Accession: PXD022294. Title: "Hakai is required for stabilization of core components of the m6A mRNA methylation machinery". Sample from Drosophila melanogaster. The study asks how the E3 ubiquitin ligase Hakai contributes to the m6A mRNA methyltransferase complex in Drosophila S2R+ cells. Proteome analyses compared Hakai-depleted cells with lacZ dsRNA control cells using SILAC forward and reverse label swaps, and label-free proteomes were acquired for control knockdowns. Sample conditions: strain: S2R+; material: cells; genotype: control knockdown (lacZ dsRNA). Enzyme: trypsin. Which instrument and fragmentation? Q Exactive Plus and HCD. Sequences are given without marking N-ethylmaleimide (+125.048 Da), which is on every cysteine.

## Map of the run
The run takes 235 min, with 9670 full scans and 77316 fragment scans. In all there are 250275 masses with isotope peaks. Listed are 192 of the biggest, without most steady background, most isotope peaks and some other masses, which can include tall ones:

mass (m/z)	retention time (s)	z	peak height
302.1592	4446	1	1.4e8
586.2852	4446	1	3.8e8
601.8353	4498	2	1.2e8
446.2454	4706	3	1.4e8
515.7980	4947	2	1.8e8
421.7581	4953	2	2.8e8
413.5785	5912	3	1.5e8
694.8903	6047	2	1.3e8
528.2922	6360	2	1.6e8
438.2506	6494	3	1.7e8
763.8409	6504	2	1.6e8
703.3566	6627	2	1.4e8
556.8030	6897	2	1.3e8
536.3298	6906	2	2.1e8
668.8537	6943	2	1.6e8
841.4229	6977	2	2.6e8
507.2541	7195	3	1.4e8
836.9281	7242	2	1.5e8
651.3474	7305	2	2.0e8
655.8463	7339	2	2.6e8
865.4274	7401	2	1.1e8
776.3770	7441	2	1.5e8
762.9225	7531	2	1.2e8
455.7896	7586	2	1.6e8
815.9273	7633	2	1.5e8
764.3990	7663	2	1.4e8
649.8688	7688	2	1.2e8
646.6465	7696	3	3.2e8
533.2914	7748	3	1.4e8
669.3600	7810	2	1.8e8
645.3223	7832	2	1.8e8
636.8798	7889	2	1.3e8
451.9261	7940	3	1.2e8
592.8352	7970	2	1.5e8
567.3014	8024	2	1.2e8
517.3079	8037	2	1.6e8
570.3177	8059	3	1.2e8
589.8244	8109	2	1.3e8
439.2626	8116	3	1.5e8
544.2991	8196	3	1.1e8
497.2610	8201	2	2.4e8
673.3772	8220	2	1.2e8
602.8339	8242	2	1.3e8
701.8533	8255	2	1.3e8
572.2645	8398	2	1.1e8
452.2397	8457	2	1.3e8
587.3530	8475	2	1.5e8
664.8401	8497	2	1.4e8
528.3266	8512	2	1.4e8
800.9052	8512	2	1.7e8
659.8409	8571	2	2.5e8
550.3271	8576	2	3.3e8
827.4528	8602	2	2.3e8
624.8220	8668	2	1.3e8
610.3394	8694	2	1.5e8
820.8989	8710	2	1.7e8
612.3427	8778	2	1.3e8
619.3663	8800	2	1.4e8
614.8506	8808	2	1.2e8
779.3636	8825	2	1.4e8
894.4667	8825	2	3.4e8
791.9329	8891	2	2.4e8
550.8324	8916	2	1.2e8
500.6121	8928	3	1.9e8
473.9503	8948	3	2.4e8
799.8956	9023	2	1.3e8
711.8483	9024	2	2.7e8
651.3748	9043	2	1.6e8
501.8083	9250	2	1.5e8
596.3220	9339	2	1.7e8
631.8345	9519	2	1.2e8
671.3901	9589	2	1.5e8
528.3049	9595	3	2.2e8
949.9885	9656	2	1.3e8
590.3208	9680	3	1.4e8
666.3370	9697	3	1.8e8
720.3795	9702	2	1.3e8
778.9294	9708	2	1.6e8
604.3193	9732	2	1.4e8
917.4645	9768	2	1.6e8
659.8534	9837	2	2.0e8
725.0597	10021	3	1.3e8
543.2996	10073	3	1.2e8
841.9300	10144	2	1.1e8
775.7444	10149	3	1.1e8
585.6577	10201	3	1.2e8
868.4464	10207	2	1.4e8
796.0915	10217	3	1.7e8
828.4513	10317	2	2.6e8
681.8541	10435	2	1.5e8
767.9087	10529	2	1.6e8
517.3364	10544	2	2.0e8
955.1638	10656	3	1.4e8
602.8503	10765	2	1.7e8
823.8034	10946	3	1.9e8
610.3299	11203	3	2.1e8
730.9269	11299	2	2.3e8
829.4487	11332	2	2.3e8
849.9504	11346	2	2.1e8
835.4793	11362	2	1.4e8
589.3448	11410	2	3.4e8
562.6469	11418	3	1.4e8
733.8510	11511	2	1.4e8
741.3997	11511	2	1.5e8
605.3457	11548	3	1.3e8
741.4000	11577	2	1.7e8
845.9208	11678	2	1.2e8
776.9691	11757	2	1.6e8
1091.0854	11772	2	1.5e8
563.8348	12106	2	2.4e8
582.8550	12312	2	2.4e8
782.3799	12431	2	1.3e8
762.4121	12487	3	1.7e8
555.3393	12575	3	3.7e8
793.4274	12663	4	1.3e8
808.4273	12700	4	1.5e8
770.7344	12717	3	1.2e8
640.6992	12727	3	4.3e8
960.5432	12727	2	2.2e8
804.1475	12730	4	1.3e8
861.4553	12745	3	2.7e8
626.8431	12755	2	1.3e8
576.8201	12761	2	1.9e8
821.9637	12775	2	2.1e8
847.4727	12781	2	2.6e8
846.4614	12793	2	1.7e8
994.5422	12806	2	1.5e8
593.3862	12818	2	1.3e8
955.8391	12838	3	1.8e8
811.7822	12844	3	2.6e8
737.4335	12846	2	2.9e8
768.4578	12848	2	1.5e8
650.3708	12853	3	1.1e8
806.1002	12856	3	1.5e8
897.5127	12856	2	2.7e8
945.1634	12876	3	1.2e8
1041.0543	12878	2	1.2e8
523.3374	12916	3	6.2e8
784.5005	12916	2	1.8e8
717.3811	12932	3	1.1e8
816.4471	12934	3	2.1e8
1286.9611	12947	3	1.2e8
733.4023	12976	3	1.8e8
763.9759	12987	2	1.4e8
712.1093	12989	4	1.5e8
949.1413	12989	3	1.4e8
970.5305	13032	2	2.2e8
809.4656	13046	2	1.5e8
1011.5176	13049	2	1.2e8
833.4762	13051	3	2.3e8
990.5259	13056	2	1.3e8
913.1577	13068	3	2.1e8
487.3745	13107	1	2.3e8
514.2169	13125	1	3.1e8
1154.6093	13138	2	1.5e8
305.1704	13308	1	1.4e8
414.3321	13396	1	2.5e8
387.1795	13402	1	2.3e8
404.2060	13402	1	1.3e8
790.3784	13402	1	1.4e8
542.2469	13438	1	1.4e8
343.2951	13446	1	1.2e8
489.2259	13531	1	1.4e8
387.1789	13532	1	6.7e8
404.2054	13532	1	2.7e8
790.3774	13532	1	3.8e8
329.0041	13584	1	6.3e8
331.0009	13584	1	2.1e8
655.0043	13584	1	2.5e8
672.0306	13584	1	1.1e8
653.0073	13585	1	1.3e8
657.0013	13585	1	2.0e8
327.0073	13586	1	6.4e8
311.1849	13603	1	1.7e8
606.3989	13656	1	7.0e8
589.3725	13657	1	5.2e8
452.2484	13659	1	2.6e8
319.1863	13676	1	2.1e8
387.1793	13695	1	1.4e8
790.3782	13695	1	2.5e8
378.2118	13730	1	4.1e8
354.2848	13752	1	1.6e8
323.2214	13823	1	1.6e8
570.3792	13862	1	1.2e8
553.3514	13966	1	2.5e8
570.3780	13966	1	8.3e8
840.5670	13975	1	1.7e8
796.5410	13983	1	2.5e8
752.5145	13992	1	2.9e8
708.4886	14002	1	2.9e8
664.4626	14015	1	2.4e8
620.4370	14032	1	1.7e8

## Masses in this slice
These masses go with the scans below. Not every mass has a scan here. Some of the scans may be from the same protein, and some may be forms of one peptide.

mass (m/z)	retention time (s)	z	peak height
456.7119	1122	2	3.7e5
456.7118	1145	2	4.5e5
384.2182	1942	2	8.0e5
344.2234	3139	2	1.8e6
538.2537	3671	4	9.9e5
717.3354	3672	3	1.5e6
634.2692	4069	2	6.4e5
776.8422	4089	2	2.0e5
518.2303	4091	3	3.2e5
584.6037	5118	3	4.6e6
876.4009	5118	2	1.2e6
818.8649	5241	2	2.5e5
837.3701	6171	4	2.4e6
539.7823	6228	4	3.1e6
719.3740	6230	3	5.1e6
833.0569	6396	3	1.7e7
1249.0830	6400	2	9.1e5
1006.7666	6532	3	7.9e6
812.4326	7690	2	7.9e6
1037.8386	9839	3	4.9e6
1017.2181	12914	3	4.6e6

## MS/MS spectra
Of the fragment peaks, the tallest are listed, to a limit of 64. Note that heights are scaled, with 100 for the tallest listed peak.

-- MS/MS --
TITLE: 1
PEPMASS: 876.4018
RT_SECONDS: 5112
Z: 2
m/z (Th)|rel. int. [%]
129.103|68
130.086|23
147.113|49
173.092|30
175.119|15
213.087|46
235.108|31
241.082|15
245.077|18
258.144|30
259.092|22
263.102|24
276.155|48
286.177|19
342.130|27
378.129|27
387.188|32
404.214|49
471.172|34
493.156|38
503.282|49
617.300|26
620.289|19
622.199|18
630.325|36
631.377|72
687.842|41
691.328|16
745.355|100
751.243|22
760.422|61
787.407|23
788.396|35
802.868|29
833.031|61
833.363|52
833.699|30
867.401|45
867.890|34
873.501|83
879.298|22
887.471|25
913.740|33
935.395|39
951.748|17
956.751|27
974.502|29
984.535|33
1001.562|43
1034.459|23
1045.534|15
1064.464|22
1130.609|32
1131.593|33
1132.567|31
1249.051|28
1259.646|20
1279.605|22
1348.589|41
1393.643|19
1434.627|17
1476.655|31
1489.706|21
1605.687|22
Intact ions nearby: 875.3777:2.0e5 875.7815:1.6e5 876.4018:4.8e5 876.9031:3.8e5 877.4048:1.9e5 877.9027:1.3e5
Candidate: FDDDEEQLEKVQEK (99%)
Protein: ATP-binding cassette sub-family F member 1 (Dmel\CG1703, Q9VYW4)
Peak assignments:
y1-H2O	129.103
y1-NH3	130.086
y1	147.113
a2	235.108
int(EE-H2O)	241.082
int(DE)	245.077
y2-H2O	258.144
int(EE)	259.092
b2	263.102
y2	276.155
b3	378.129
y3-NH3	387.188
y3	404.214
b4	493.156
y4	503.282
b5	622.199
y10^2+	630.325
y5	631.377
y11^2+	687.842
y12^2+	745.355
b6	751.243
y6	760.422
y13^2+	802.868
p-H2O^2+	867.401
p-NH3^2+	867.890
y7	873.501
b7	879.298
y8-NH3	984.535
y8	1001.562
y9	1130.609
y10	1259.646
b11	1348.589
b12	1476.655
y12	1489.706
b13	1605.687

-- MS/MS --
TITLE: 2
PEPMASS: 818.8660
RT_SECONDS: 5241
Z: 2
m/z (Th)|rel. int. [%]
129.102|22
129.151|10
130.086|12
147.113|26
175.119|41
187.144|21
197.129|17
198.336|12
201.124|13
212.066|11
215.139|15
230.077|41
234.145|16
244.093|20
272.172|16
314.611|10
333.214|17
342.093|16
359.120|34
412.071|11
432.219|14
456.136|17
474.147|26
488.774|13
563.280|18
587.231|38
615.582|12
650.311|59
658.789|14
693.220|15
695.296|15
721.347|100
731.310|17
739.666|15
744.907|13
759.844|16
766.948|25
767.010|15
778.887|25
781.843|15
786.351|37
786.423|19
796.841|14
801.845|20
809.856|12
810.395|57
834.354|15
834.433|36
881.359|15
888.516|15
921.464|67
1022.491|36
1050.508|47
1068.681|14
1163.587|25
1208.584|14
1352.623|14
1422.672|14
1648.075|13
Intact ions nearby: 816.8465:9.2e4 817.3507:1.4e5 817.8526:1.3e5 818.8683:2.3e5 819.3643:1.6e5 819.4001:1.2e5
Candidate: DNEDLESIASSNQSK (99%)
Protein: ATP-binding cassette sub-family F member 1 (Dmel\CG1703, Q9VYW4)
Peak assignments:
y1-H2O	129.102
y1-NH3	130.086
y1	147.113
int(SI)	201.124
b2-H2O	212.066
b2	230.077
y2	234.145
int(NE)	244.093
b3-NH3	342.093
b3	359.120
b4-H2O	456.136
b4	474.147
y5	563.280
b5	587.231
y6	650.311
y7	721.347
p-H2O^2+	809.856
y8	834.433
y9	921.464
y10	1050.508
y11	1163.587

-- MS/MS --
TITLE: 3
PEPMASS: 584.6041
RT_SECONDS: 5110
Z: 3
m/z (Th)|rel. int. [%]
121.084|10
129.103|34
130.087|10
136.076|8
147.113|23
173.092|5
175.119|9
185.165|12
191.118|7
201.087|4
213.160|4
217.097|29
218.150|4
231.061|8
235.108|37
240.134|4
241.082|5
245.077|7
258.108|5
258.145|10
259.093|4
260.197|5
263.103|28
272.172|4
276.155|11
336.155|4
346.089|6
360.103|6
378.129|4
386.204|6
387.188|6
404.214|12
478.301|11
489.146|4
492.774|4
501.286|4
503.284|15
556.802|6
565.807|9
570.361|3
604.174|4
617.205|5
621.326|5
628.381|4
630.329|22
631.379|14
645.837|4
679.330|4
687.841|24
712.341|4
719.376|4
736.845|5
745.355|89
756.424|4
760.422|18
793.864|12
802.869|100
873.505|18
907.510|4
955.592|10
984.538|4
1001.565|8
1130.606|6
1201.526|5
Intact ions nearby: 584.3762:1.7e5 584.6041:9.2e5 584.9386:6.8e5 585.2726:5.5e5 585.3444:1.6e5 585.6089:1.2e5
Same neutral mass as scan 1, at another charge and at about the same time. The peaks in common include scan 1's y6, y7, y8, y9, y10^2+, y11^2+, y12^2+ and y13^2+.
Candidate: FDDDEEQLEKVQEK (99%)
Protein: ATP-binding cassette sub-family F member 1 (Dmel\CG1703, Q9VYW4)
Peak assignments:
y1-H2O	129.103
y1-NH3	130.087
y1	147.113
int(DD)	231.061
a2	235.108
int(EE-H2O)	241.082
int(DE)	245.077
int(EQ)	258.108
y2-H2O	258.145
int(EE)	259.093
b2	263.103
y2	276.155
int(DDD)	346.089
int(DDE)	360.103
b3	378.129
y3-H2O	386.204
y3-NH3	387.188
y3	404.214
int(DDEE)	489.146
y8-NH3^2+	492.774
y8^2+	501.286
y4	503.284
y9-H2O^2+	556.802
y9^2+	565.807
y10-H2O^2+	621.326
y10^2+	630.329
y5	631.379
y11-NH3^2+	679.330
y11^2+	687.841
y12-NH3^2+	736.845
y12^2+	745.355
y6	760.422
y13-H2O^2+	793.864
y13^2+	802.869
y7	873.505
y8-NH3	984.538
y8	1001.565
y9	1130.606

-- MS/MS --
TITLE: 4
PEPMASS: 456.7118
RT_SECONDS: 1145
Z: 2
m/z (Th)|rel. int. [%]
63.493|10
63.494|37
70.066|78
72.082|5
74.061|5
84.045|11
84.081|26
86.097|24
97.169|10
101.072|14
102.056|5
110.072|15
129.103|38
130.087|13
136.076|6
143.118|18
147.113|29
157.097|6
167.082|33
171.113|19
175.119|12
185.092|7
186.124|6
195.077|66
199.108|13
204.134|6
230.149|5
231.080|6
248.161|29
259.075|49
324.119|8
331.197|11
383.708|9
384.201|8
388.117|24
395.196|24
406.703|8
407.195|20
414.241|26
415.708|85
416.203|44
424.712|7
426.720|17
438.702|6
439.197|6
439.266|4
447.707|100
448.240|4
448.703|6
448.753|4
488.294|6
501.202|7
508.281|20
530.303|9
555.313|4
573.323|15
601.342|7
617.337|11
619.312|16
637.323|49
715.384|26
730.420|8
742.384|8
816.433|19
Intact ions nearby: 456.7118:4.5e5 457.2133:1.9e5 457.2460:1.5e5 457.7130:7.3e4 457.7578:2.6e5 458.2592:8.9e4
Candidate: QM(ox)ELM(ox)TK (99%)
Protein: ATP-binding cassette sub-family F member 1 (Dmel\CG1703, Q9VYW4)
Peak assignments:
T immonium	74.061
E-H2O immonium	84.045
K-NH3 immonium	84.081
L/I immonium	86.097
a1	101.072
E immonium	102.056
y1-H2O	129.103
y1-NH3	130.087
y1	147.113
y2-H2O	230.149
y2	248.161
b2-NH3	259.075
y3-CH4SO	331.197
b3-NH3	388.117
y3	395.196
p-CH4SO^2+	424.712
p-H2O^2+	447.707
b4-NH3	501.202
y4	508.281
y5-CH4SO	573.323
y5-H2O	619.312
y5	637.323

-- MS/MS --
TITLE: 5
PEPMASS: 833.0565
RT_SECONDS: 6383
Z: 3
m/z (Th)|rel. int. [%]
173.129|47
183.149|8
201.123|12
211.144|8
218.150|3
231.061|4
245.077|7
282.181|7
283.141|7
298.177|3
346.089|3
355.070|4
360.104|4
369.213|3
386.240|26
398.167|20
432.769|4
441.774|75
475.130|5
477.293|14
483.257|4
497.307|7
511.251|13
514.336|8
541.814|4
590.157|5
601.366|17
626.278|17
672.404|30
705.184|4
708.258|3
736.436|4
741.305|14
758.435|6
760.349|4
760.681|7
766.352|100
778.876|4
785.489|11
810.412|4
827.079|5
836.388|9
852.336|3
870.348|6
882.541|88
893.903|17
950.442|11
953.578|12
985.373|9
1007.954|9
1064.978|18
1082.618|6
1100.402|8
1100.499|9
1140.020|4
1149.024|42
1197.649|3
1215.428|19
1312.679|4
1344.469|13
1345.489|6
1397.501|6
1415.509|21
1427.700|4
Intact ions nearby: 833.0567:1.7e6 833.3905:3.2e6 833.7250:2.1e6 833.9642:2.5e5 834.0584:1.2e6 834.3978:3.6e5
Candidate: SLPANDLDDEDDDEAPLASKPAAK (99%)
Protein: ATP-binding cassette sub-family F member 1 (Dmel\CG1703, Q9VYW4)
Peak assignments:
a2	173.129
int(LP-CO)	183.149
b2	201.123
int(LP)	211.144
y2	218.150
int(DD)	231.061
int(DE)	245.077
int(LPA)	282.181
int(PAN)	283.141
b3	298.177
int(DDD)	346.089
int(DDE)	360.104
b4	369.213
y4	386.240
int(PAND)	398.167
y9-H2O^2+	432.769
y9^2+	441.774
int(DDED)	475.130
y10^2+	477.293
b5	483.257
y5-NH3	497.307
int(PANDL)	511.251
y5	514.336
y11^2+	541.814
y6	601.366
int(PANDLD)	626.278
y7	672.404
y22^3+	766.352
y15^2+	778.876
y8	785.489
y16^2+	836.388
y9	882.541
y17^2+	893.903
y18^2+	950.442
y10	953.578
y19^2+	1007.954
y20^2+	1064.978
y11	1082.618
y21^2+	1100.499
y22-H2O^2+	1140.020
y22^2+	1149.024
y12	1197.649
y13	1312.679
y14	1427.700

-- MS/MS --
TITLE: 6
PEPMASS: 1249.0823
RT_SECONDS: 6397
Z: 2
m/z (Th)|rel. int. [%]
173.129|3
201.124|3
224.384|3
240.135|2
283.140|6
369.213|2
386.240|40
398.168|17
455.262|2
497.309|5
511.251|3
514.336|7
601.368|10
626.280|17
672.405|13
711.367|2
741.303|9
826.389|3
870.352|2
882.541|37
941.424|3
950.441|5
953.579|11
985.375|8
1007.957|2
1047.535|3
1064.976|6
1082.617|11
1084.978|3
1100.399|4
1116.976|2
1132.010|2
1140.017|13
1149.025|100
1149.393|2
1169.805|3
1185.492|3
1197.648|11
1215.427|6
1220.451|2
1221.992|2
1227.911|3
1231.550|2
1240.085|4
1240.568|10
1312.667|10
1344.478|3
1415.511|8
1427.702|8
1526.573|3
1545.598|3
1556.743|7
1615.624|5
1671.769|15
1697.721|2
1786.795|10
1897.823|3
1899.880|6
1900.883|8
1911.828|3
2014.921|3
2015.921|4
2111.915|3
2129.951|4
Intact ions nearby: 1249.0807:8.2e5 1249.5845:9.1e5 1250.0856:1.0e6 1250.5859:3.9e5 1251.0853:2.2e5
The same neutral mass as scan 5, at another charge and at about the same time. Shared peaks include scan 5's y11, y12, y13, y14, y18^2+, y19^2+, y20^2+ and y22^2+.
Candidate: SLPANDLDDEDDDEAPLASKPAAK (99%)
Protein: ATP-binding cassette sub-family F member 1 (Dmel\CG1703, Q9VYW4)
Peak assignments:
a2	173.129
b2	201.124
int(PAA)	240.135
int(PAN)	283.140
b4	369.213
y4	386.240
int(PAND)	398.168
y5-NH3	497.309
int(PANDL)	511.251
y5	514.336
y6	601.368
int(PANDLD)	626.280
y7	672.405
b7	711.367
b8	826.389
y9	882.541
b9	941.424
y18^2+	950.441
y10	953.579
y19^2+	1007.957
y20^2+	1064.976
y11	1082.617
y22-H2O^2+	1140.017
y22^2+	1149.025
b11	1185.492
y12	1197.648
p-H2O^2+	1240.085
p-NH3^2+	1240.568
y13	1312.667
y14	1427.702
b14-H2O	1526.573
y15	1556.743
b15	1615.624
y16	1671.769
y17	1786.795
y18	1899.880
y18 13C	1900.883
y19	2014.921
y19 13C	2015.921
b20	2111.915

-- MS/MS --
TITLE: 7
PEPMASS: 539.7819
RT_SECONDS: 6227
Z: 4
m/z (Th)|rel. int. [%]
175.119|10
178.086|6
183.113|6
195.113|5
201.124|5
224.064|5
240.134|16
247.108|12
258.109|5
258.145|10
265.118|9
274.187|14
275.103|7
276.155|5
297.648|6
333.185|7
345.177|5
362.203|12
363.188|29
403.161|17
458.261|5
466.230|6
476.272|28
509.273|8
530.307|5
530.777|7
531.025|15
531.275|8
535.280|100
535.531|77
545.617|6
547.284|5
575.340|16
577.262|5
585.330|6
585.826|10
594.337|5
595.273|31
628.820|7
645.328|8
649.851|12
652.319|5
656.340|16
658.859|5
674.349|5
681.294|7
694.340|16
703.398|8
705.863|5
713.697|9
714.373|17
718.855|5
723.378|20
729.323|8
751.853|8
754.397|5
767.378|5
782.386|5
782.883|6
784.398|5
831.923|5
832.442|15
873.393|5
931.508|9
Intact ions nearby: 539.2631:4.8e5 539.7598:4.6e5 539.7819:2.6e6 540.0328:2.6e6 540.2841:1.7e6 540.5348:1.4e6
Candidate: QPEKEVEEQKVEQVLSEK (99%)
Protein: ATP-binding cassette sub-family F member 1 (Dmel\CG1703, Q9VYW4)
Peak assignments:
int(LS-H2O)	183.113
int(LS)	201.124
int(EQ)	258.109
y2-H2O	258.145
y2	276.155
b5-H2O^2+	297.648
y3-H2O	345.177
y3	363.188
y4-H2O	458.261
b4-NH3	466.230
y4	476.272
y9^2+	530.307
p-H2O^4+	535.280
p-NH3^4+	535.531
y5	575.340
y10-H2O^2+	585.330
y10-NH3^2+	585.826
y10^2+	594.337
b5-NH3	595.273
y11-H2O^2+	649.851
y11^2+	658.859
b6-NH3	694.340
y6	703.398
y12-H2O^2+	714.373
b12-NH3^2+	718.855
y12^2+	723.378
b13-H2O^2+	782.386
b13-NH3^2+	782.883
b14-H2O^2+	831.923
y7	832.442
y8	931.508

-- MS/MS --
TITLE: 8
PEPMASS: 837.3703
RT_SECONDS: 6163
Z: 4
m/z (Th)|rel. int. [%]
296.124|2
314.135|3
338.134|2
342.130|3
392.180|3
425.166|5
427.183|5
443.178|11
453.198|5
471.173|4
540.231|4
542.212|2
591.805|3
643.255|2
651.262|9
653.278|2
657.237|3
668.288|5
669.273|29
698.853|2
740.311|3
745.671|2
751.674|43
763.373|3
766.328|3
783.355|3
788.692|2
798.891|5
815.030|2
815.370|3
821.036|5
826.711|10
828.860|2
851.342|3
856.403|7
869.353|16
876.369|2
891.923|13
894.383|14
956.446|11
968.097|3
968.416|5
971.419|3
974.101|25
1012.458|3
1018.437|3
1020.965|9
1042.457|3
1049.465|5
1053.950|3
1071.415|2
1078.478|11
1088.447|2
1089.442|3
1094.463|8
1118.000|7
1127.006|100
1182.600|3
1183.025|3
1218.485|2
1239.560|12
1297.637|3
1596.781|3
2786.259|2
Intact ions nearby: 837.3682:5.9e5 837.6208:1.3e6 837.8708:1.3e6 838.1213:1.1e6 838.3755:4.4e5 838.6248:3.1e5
Candidate: AEPEPESEPQPDEEADAEVDSKFEESKEAK (99%)
Protein: ATP-binding cassette sub-family F member 1 (Dmel\CG1703, Q9VYW4)
Peak assignments:
int(PES-H2O)	296.124
int(PES)	314.135
int(PDE)	342.130
b4	427.183
int(EPES)	443.178
int(EPEP)	453.198
int(PDEE)	471.173
int(PEPES)	540.231
int(PDEEA)	542.212
y10^2+	591.805
b6	653.278
int(PDEEAD)	657.237
int(PESEPQ)	668.288
int(PEPESE)	669.273
y12^2+	698.853
b7	740.311
y20^3+	751.674
y13^2+	763.373
y14^2+	798.891
y22^3+	826.711
b8-H2O	851.342
y15^2+	856.403
b8	869.353
y16^2+	891.923
y17^2+	956.446
y26^3+	974.101
y18-NH3^2+	1012.458
y18^2+	1020.965
y28^3+	1049.465
y19^2+	1078.478
b10	1094.463
y20-H2O^2+	1118.000
y20^2+	1127.006
y10	1182.600
y22^2+	1239.560
y11	1297.637
y14	1596.781

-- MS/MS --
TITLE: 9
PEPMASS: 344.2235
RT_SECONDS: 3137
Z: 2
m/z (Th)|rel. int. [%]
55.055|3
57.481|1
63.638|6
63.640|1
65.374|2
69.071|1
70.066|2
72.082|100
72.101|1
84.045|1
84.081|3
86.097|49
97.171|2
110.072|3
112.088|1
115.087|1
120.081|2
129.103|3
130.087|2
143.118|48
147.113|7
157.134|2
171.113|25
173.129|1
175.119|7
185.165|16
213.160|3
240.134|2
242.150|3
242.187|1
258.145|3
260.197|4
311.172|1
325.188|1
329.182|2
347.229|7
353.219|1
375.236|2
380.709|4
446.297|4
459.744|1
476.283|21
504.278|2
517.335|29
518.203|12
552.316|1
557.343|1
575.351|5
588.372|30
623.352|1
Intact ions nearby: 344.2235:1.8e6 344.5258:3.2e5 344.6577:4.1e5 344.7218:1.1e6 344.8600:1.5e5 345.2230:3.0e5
Candidate: VAAVSLK (99%)
Protein: ATP-binding cassette sub-family F member 1 (Dmel\CG1703, Q9VYW4)
Peak assignments:
V immonium	72.082
K-NH3 immonium	84.081
L/I immonium	86.097
y1-H2O	129.103
y1-NH3	130.087
a2	143.118
y1	147.113
b2	171.113
int(AVS-H2O)	240.134
b3	242.150
y2-H2O	242.187
int(AVS)	258.145
y2	260.197
int(AAVS)	329.182
y3	347.229
y4	446.297
y5	517.335
y6	588.372

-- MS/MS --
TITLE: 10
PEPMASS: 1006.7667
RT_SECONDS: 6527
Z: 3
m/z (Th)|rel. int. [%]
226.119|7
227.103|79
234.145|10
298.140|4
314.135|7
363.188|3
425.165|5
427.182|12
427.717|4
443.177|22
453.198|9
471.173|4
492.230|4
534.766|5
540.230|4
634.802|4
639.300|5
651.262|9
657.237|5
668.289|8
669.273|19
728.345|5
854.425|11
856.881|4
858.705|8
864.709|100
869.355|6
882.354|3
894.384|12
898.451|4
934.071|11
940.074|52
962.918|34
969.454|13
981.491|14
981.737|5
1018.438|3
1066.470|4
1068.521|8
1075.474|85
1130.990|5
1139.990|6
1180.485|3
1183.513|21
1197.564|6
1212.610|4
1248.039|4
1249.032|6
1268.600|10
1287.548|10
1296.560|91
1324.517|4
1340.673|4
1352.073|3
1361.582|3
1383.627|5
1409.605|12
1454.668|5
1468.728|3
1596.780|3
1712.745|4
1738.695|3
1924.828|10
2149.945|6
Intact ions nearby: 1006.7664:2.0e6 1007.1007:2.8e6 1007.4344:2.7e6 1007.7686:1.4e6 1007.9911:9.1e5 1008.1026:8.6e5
Against scan 8, this peptide measures about 328.17 Da lighter. The peaks in common include scan 8's b4 and b8. Moved by the same mass, divided by the ion's charge: that scan's y10 to 854.425 (y7 here), y10^2+ to 427.717 (y7^2+ here), y11 to 969.454 (y8 here), y12^2+ to 534.766 (y9^2+ here), y14 to 1268.600 (y11 here).
Candidate: AEPEPESEPQPDEEADAEVDSKFEESK (99%)
Protein: ATP-binding cassette sub-family F member 1 (Dmel\CG1703, Q9VYW4)
Peak assignments:
int(PQ)	226.119
int(EP)	227.103
y2	234.145
b3	298.140
int(PES)	314.135
y3	363.188
b4	427.182
y7^2+	427.717
int(EPES)	443.177
int(EPEP)	453.198
int(PDEE)	471.173
y4	492.230
y9^2+	534.766
int(PEPES)	540.230
y11^2+	634.802
y5	639.300
int(PDEEAD)	657.237
int(PESEPQ)	668.289
int(PEPESE)	669.273
y7	854.425
y15^2+	856.881
b8	869.355
y25^3+	940.074
y17^2+	962.918
y8	969.454
y18-NH3^2+	1018.438
y19-H2O^2+	1066.470
y9	1068.521
y19^2+	1075.474
y20-H2O^2+	1130.990
y20^2+	1139.990
y21^2+	1183.513
y10	1197.564
y22^2+	1248.039
y11	1268.600
y23-H2O^2+	1287.548
y23^2+	1296.560
y24-H2O^2+	1352.073
y12	1383.627
y25^2+	1409.605
y13	1454.668
y15	1712.745
y17	1924.828
y19	2149.945

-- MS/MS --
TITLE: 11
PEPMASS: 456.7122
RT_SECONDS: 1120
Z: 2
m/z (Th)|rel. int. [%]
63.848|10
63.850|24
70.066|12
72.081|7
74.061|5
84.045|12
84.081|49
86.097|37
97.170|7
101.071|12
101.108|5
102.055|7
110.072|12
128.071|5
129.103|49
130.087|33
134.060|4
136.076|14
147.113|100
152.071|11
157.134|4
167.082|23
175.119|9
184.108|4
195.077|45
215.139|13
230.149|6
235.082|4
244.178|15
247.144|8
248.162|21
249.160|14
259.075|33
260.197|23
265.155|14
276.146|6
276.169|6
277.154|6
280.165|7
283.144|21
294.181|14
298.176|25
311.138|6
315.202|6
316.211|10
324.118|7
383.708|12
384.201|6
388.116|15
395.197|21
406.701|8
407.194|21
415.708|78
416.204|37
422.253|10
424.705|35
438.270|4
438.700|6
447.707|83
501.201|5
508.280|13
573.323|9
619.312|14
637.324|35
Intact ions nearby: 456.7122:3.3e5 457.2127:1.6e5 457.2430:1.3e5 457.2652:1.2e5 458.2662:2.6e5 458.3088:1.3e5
The same precursor as scan 4 and at about the same time. Recurring here: scan 4's y1, y2, y3, y4 and y5.
Candidate: QM(ox)ELM(ox)TK (99%)
Protein: ATP-binding cassette sub-family F member 1 (Dmel\CG1703, Q9VYW4)
Peak assignments:
T immonium	74.061
E-H2O immonium	84.045
K-NH3 immonium	84.081
L/I immonium	86.097
a1	101.071
K immonium	101.108
E immonium	102.055
y1-H2O	129.103
y1-NH3	130.087
y1	147.113
y2-H2O	230.149
y2	248.162
b2-NH3	259.075
b3-NH3	388.116
y3	395.197
p-H2O^2+	447.707
b4-NH3	501.201
y4	508.280
y5-CH4SO	573.323
y5-H2O	619.312
y5	637.324

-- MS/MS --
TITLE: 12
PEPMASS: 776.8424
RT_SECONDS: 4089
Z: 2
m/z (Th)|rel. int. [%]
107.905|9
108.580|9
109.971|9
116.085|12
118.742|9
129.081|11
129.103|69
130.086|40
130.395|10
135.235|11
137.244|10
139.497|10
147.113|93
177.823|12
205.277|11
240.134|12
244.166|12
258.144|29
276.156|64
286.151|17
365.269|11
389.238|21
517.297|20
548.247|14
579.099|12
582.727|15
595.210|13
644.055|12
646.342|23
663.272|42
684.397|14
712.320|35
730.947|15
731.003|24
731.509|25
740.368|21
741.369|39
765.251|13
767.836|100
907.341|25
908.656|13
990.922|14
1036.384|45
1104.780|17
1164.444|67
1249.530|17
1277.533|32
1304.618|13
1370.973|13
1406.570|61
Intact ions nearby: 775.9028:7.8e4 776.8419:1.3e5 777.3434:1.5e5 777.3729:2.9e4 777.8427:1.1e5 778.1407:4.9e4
Candidate: ERFDDDEEQLEK (99%)
Protein: ATP-binding cassette sub-family F member 1 (Dmel\CG1703, Q9VYW4)
Peak assignments:
y1-H2O	129.103
y1-NH3	130.086
y1	147.113
y2-H2O	258.144
y2	276.156
b2	286.151
y3	389.238
y4	517.297
b4	548.247
b9^2+	582.727
y5	646.342
b5	663.272
y11^2+	712.320
p-H2O^2+	767.836
b7	907.341
b8	1036.384
b9	1164.444
y10-H2O	1249.530
b10	1277.533
b11	1406.570

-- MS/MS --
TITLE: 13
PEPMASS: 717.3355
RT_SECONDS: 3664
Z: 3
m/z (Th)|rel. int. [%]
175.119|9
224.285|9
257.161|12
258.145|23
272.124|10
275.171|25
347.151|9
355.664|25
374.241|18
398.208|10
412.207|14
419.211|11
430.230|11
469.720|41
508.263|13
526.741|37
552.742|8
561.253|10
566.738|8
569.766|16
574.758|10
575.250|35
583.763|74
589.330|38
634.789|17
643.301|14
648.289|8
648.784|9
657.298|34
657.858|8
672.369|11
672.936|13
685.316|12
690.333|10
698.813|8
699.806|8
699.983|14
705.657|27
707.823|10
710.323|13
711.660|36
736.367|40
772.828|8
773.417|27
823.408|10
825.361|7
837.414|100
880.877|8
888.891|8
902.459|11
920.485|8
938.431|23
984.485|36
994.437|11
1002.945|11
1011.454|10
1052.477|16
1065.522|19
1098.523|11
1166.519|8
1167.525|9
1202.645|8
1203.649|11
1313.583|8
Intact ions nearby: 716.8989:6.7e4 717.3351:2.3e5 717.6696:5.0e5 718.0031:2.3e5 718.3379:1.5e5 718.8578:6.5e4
Candidate: KGGAGHSDLDNNFTM(ox)SQVQK (99%)
Protein: ATP-binding cassette sub-family F member 1 (Dmel\CG1703, Q9VYW4)
Peak assignments:
y2-H2O	257.161
y2-NH3	258.145
y2	275.171
b8-NH3^2+	347.151
b8^2+	355.664
y3	374.241
b9^2+	412.207
y7^2+	419.211
b10^2+	469.720
b6	508.263
b11^2+	526.741
b12-H2O^2+	574.758
b12-NH3^2+	575.250
b12^2+	583.763
y5	589.330
b13-H2O^2+	648.289
b13-NH3^2+	648.784
b13^2+	657.298
y6-CH4SO	672.369
b14-H2O^2+	698.813
b14^2+	707.823
b8	710.323
p-NH3^3+	711.660
y6	736.367
b15-NH3^2+	772.828
y7-CH4SO	773.417
b9	823.408
y7	837.414
b17^2+	888.891
y8-CH4SO	920.485
b10	938.431
y8	984.485
y19-NH3^2+	1002.945
y19^2+	1011.454
b11	1052.477
y9	1098.523
b12	1166.519
b12 13C	1167.525
b13	1313.583

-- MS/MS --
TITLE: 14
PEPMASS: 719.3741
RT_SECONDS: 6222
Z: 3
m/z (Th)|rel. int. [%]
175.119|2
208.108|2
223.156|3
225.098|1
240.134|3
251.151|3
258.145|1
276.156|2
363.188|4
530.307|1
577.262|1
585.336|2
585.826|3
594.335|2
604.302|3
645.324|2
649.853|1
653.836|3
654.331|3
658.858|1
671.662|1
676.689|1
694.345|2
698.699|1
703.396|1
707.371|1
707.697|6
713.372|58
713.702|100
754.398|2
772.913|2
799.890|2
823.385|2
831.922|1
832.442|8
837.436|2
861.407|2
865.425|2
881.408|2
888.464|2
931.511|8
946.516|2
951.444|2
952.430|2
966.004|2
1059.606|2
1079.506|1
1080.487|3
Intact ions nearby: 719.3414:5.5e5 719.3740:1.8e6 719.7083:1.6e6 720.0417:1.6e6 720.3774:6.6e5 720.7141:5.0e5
Same neutral mass as scan 7, at another charge and at about the same time. The peaks in common include that scan's y2, y3, y6, y7, y8, y9^2+, y10^2+ and y11^2+.
Candidate: QPEKEVEEQKVEQVLSEK (99%)
Protein: ATP-binding cassette sub-family F member 1 (Dmel\CG1703, Q9VYW4)
Peak assignments:
b2-H2O	208.108
y2-H2O	258.145
y2	276.156
y3	363.188
y9^2+	530.307
y10-H2O^2+	585.336
y10-NH3^2+	585.826
y10^2+	594.335
b10-H2O^2+	604.302
y11-H2O^2+	649.853
b11-H2O^2+	653.836
b11-NH3^2+	654.331
y11^2+	658.858
y17^3+	676.689
b6-NH3	694.345
y6	703.396
p-H2O^3+	713.372
p-NH3^3+	713.702
y13^2+	772.913
b7-NH3	823.385
b14-H2O^2+	831.922
y7	832.442
y14^2+	837.436
b15-H2O^2+	888.464
y8	931.511
b8-H2O	951.444
b8-NH3	952.430
y16^2+	966.004
y9	1059.606
b9-H2O	1079.506
b9-NH3	1080.487

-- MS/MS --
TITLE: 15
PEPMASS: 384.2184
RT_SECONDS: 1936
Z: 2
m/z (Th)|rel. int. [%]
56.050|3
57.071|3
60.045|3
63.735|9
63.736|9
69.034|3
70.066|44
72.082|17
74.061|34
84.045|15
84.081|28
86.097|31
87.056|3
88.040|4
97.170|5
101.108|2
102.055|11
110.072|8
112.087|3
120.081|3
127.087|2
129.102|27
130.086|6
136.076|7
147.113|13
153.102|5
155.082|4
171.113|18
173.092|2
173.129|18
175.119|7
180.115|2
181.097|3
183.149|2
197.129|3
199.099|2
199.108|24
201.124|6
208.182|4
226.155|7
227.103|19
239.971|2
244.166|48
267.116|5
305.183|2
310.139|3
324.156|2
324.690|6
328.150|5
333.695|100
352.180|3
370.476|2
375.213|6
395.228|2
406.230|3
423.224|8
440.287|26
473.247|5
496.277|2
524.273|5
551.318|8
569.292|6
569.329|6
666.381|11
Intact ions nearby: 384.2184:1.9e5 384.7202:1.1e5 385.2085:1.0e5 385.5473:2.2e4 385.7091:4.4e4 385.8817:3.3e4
Candidate: TPEPVPK (99%)
Protein: ATP-binding cassette sub-family F member 1 (Dmel\CG1703, Q9VYW4)
Peak assignments:
P immonium	70.066
V immonium	72.082
a1	74.061
E-H2O immonium	84.045
K-NH3 immonium	84.081
K immonium	101.108
E immonium	102.055
y1-H2O	129.102
y1-NH3	130.086
y1	147.113
a2	171.113
b2-H2O	181.097
int(PV)	197.129
b2	199.108
y2-H2O	226.155
int(PE)	227.103
y2	244.166
b3-H2O	310.139
int(PEP)	324.156
y6-H2O^2+	324.690
b3	328.150
y6^2+	333.695
p-H2O^2+	375.213
int(PEPV)	423.224
y4	440.287
a5	496.277
b5	524.273
y5-H2O	551.318
y5	569.329
y6	666.381

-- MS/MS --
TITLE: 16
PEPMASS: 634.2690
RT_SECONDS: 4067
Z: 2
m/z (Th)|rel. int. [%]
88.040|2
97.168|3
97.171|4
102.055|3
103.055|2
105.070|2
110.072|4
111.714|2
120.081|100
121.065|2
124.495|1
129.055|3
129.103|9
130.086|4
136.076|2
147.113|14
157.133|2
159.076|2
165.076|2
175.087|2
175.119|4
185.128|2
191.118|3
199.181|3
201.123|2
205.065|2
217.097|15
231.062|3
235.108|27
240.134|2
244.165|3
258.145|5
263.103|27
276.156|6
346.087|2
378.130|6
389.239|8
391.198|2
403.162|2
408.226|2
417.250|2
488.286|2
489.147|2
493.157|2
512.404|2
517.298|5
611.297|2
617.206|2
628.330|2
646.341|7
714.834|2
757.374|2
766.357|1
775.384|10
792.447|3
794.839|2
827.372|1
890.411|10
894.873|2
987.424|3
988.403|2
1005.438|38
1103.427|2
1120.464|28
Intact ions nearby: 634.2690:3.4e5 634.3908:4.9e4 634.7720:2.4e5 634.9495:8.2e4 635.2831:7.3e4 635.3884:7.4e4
Compared with scan 12, this peptide measures about 285.15 Da lighter. The peaks in common include scan 12's y1, y2, y3, y4 and y5. Moved by the same mass: scan 12's b4 to 263.103 (b2 here), b5 to 378.130 (b3 here).
Candidate: FDDDEEQLEK (99%)
Protein: ATP-binding cassette sub-family F member 1 (Dmel\CG1703, Q9VYW4)
Peak assignments:
D immonium	88.040
E immonium	102.055
F immonium	120.081
y1-H2O	129.103
y1-NH3	130.086
y1	147.113
int(DD)	231.062
a2	235.108
y2-H2O	258.145
b2	263.103
y2	276.156
int(DDD)	346.087
b3	378.130
y3	389.239
int(DDEE)	489.147
b4	493.157
y4	517.298
y5-H2O	628.330
y5	646.341
y6-H2O	757.374
y6	775.384
y7	890.411
y8-H2O	987.424
y8-NH3	988.403
y8	1005.438
b9-H2O	1103.427
y9	1120.464

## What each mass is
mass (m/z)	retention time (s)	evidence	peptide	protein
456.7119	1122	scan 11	QM(ox)ELM(ox)TK	ATP-binding cassette sub-family F member 1 (Q9VYW4)
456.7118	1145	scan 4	QM(ox)ELM(ox)TK	ATP-binding cassette sub-family F member 1 (Q9VYW4)
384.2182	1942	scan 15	TPEPVPK	ATP-binding cassette sub-family F member 1 (Q9VYW4)
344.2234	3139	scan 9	VAAVSLK	ATP-binding cassette sub-family F member 1 (Q9VYW4)
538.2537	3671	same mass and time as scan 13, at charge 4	KGGAGHSDLDNNFTM(ox)SQVQK	ATP-binding cassette sub-family F member 1 (Q9VYW4)
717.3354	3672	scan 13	KGGAGHSDLDNNFTM(ox)SQVQK	ATP-binding cassette sub-family F member 1 (Q9VYW4)
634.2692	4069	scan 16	FDDDEEQLEK	ATP-binding cassette sub-family F member 1 (Q9VYW4)
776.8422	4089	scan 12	ERFDDDEEQLEK	ATP-binding cassette sub-family F member 1 (Q9VYW4)
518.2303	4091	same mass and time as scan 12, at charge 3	ERFDDDEEQLEK	ATP-binding cassette sub-family F member 1 (Q9VYW4)
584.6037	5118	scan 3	FDDDEEQLEKVQEK	ATP-binding cassette sub-family F member 1 (Q9VYW4)
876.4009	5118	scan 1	FDDDEEQLEKVQEK	ATP-binding cassette sub-family F member 1 (Q9VYW4)
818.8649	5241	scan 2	DNEDLESIASSNQSK	ATP-binding cassette sub-family F member 1 (Q9VYW4)
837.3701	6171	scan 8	AEPEPESEPQPDEEADAEVDSKFEESKEAK	ATP-binding cassette sub-family F member 1 (Q9VYW4)
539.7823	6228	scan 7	QPEKEVEEQKVEQVLSEK	ATP-binding cassette sub-family F member 1 (Q9VYW4)
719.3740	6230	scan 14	QPEKEVEEQKVEQVLSEK	ATP-binding cassette sub-family F member 1 (Q9VYW4)
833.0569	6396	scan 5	SLPANDLDDEDDDEAPLASKPAAK	ATP-binding cassette sub-family F member 1 (Q9VYW4)
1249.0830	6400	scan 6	SLPANDLDDEDDDEAPLASKPAAK	ATP-binding cassette sub-family F member 1 (Q9VYW4)
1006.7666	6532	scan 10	AEPEPESEPQPDEEADAEVDSKFEESK	ATP-binding cassette sub-family F member 1 (Q9VYW4)
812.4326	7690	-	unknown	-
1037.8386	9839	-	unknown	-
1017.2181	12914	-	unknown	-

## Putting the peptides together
- Scans 1, 2, 3, 4, 5, 6, 7, 8, 9, 10, 11, 12, 13, 14, 15 and 16: 12 peptides of ATP-binding cassette sub-family F member 1 (Dmel\CG1703, Q9VYW4). These scans cover residues 10-25, 57-71, 102-125, 228-252, 255-291 and 312-338 of its 901 residues.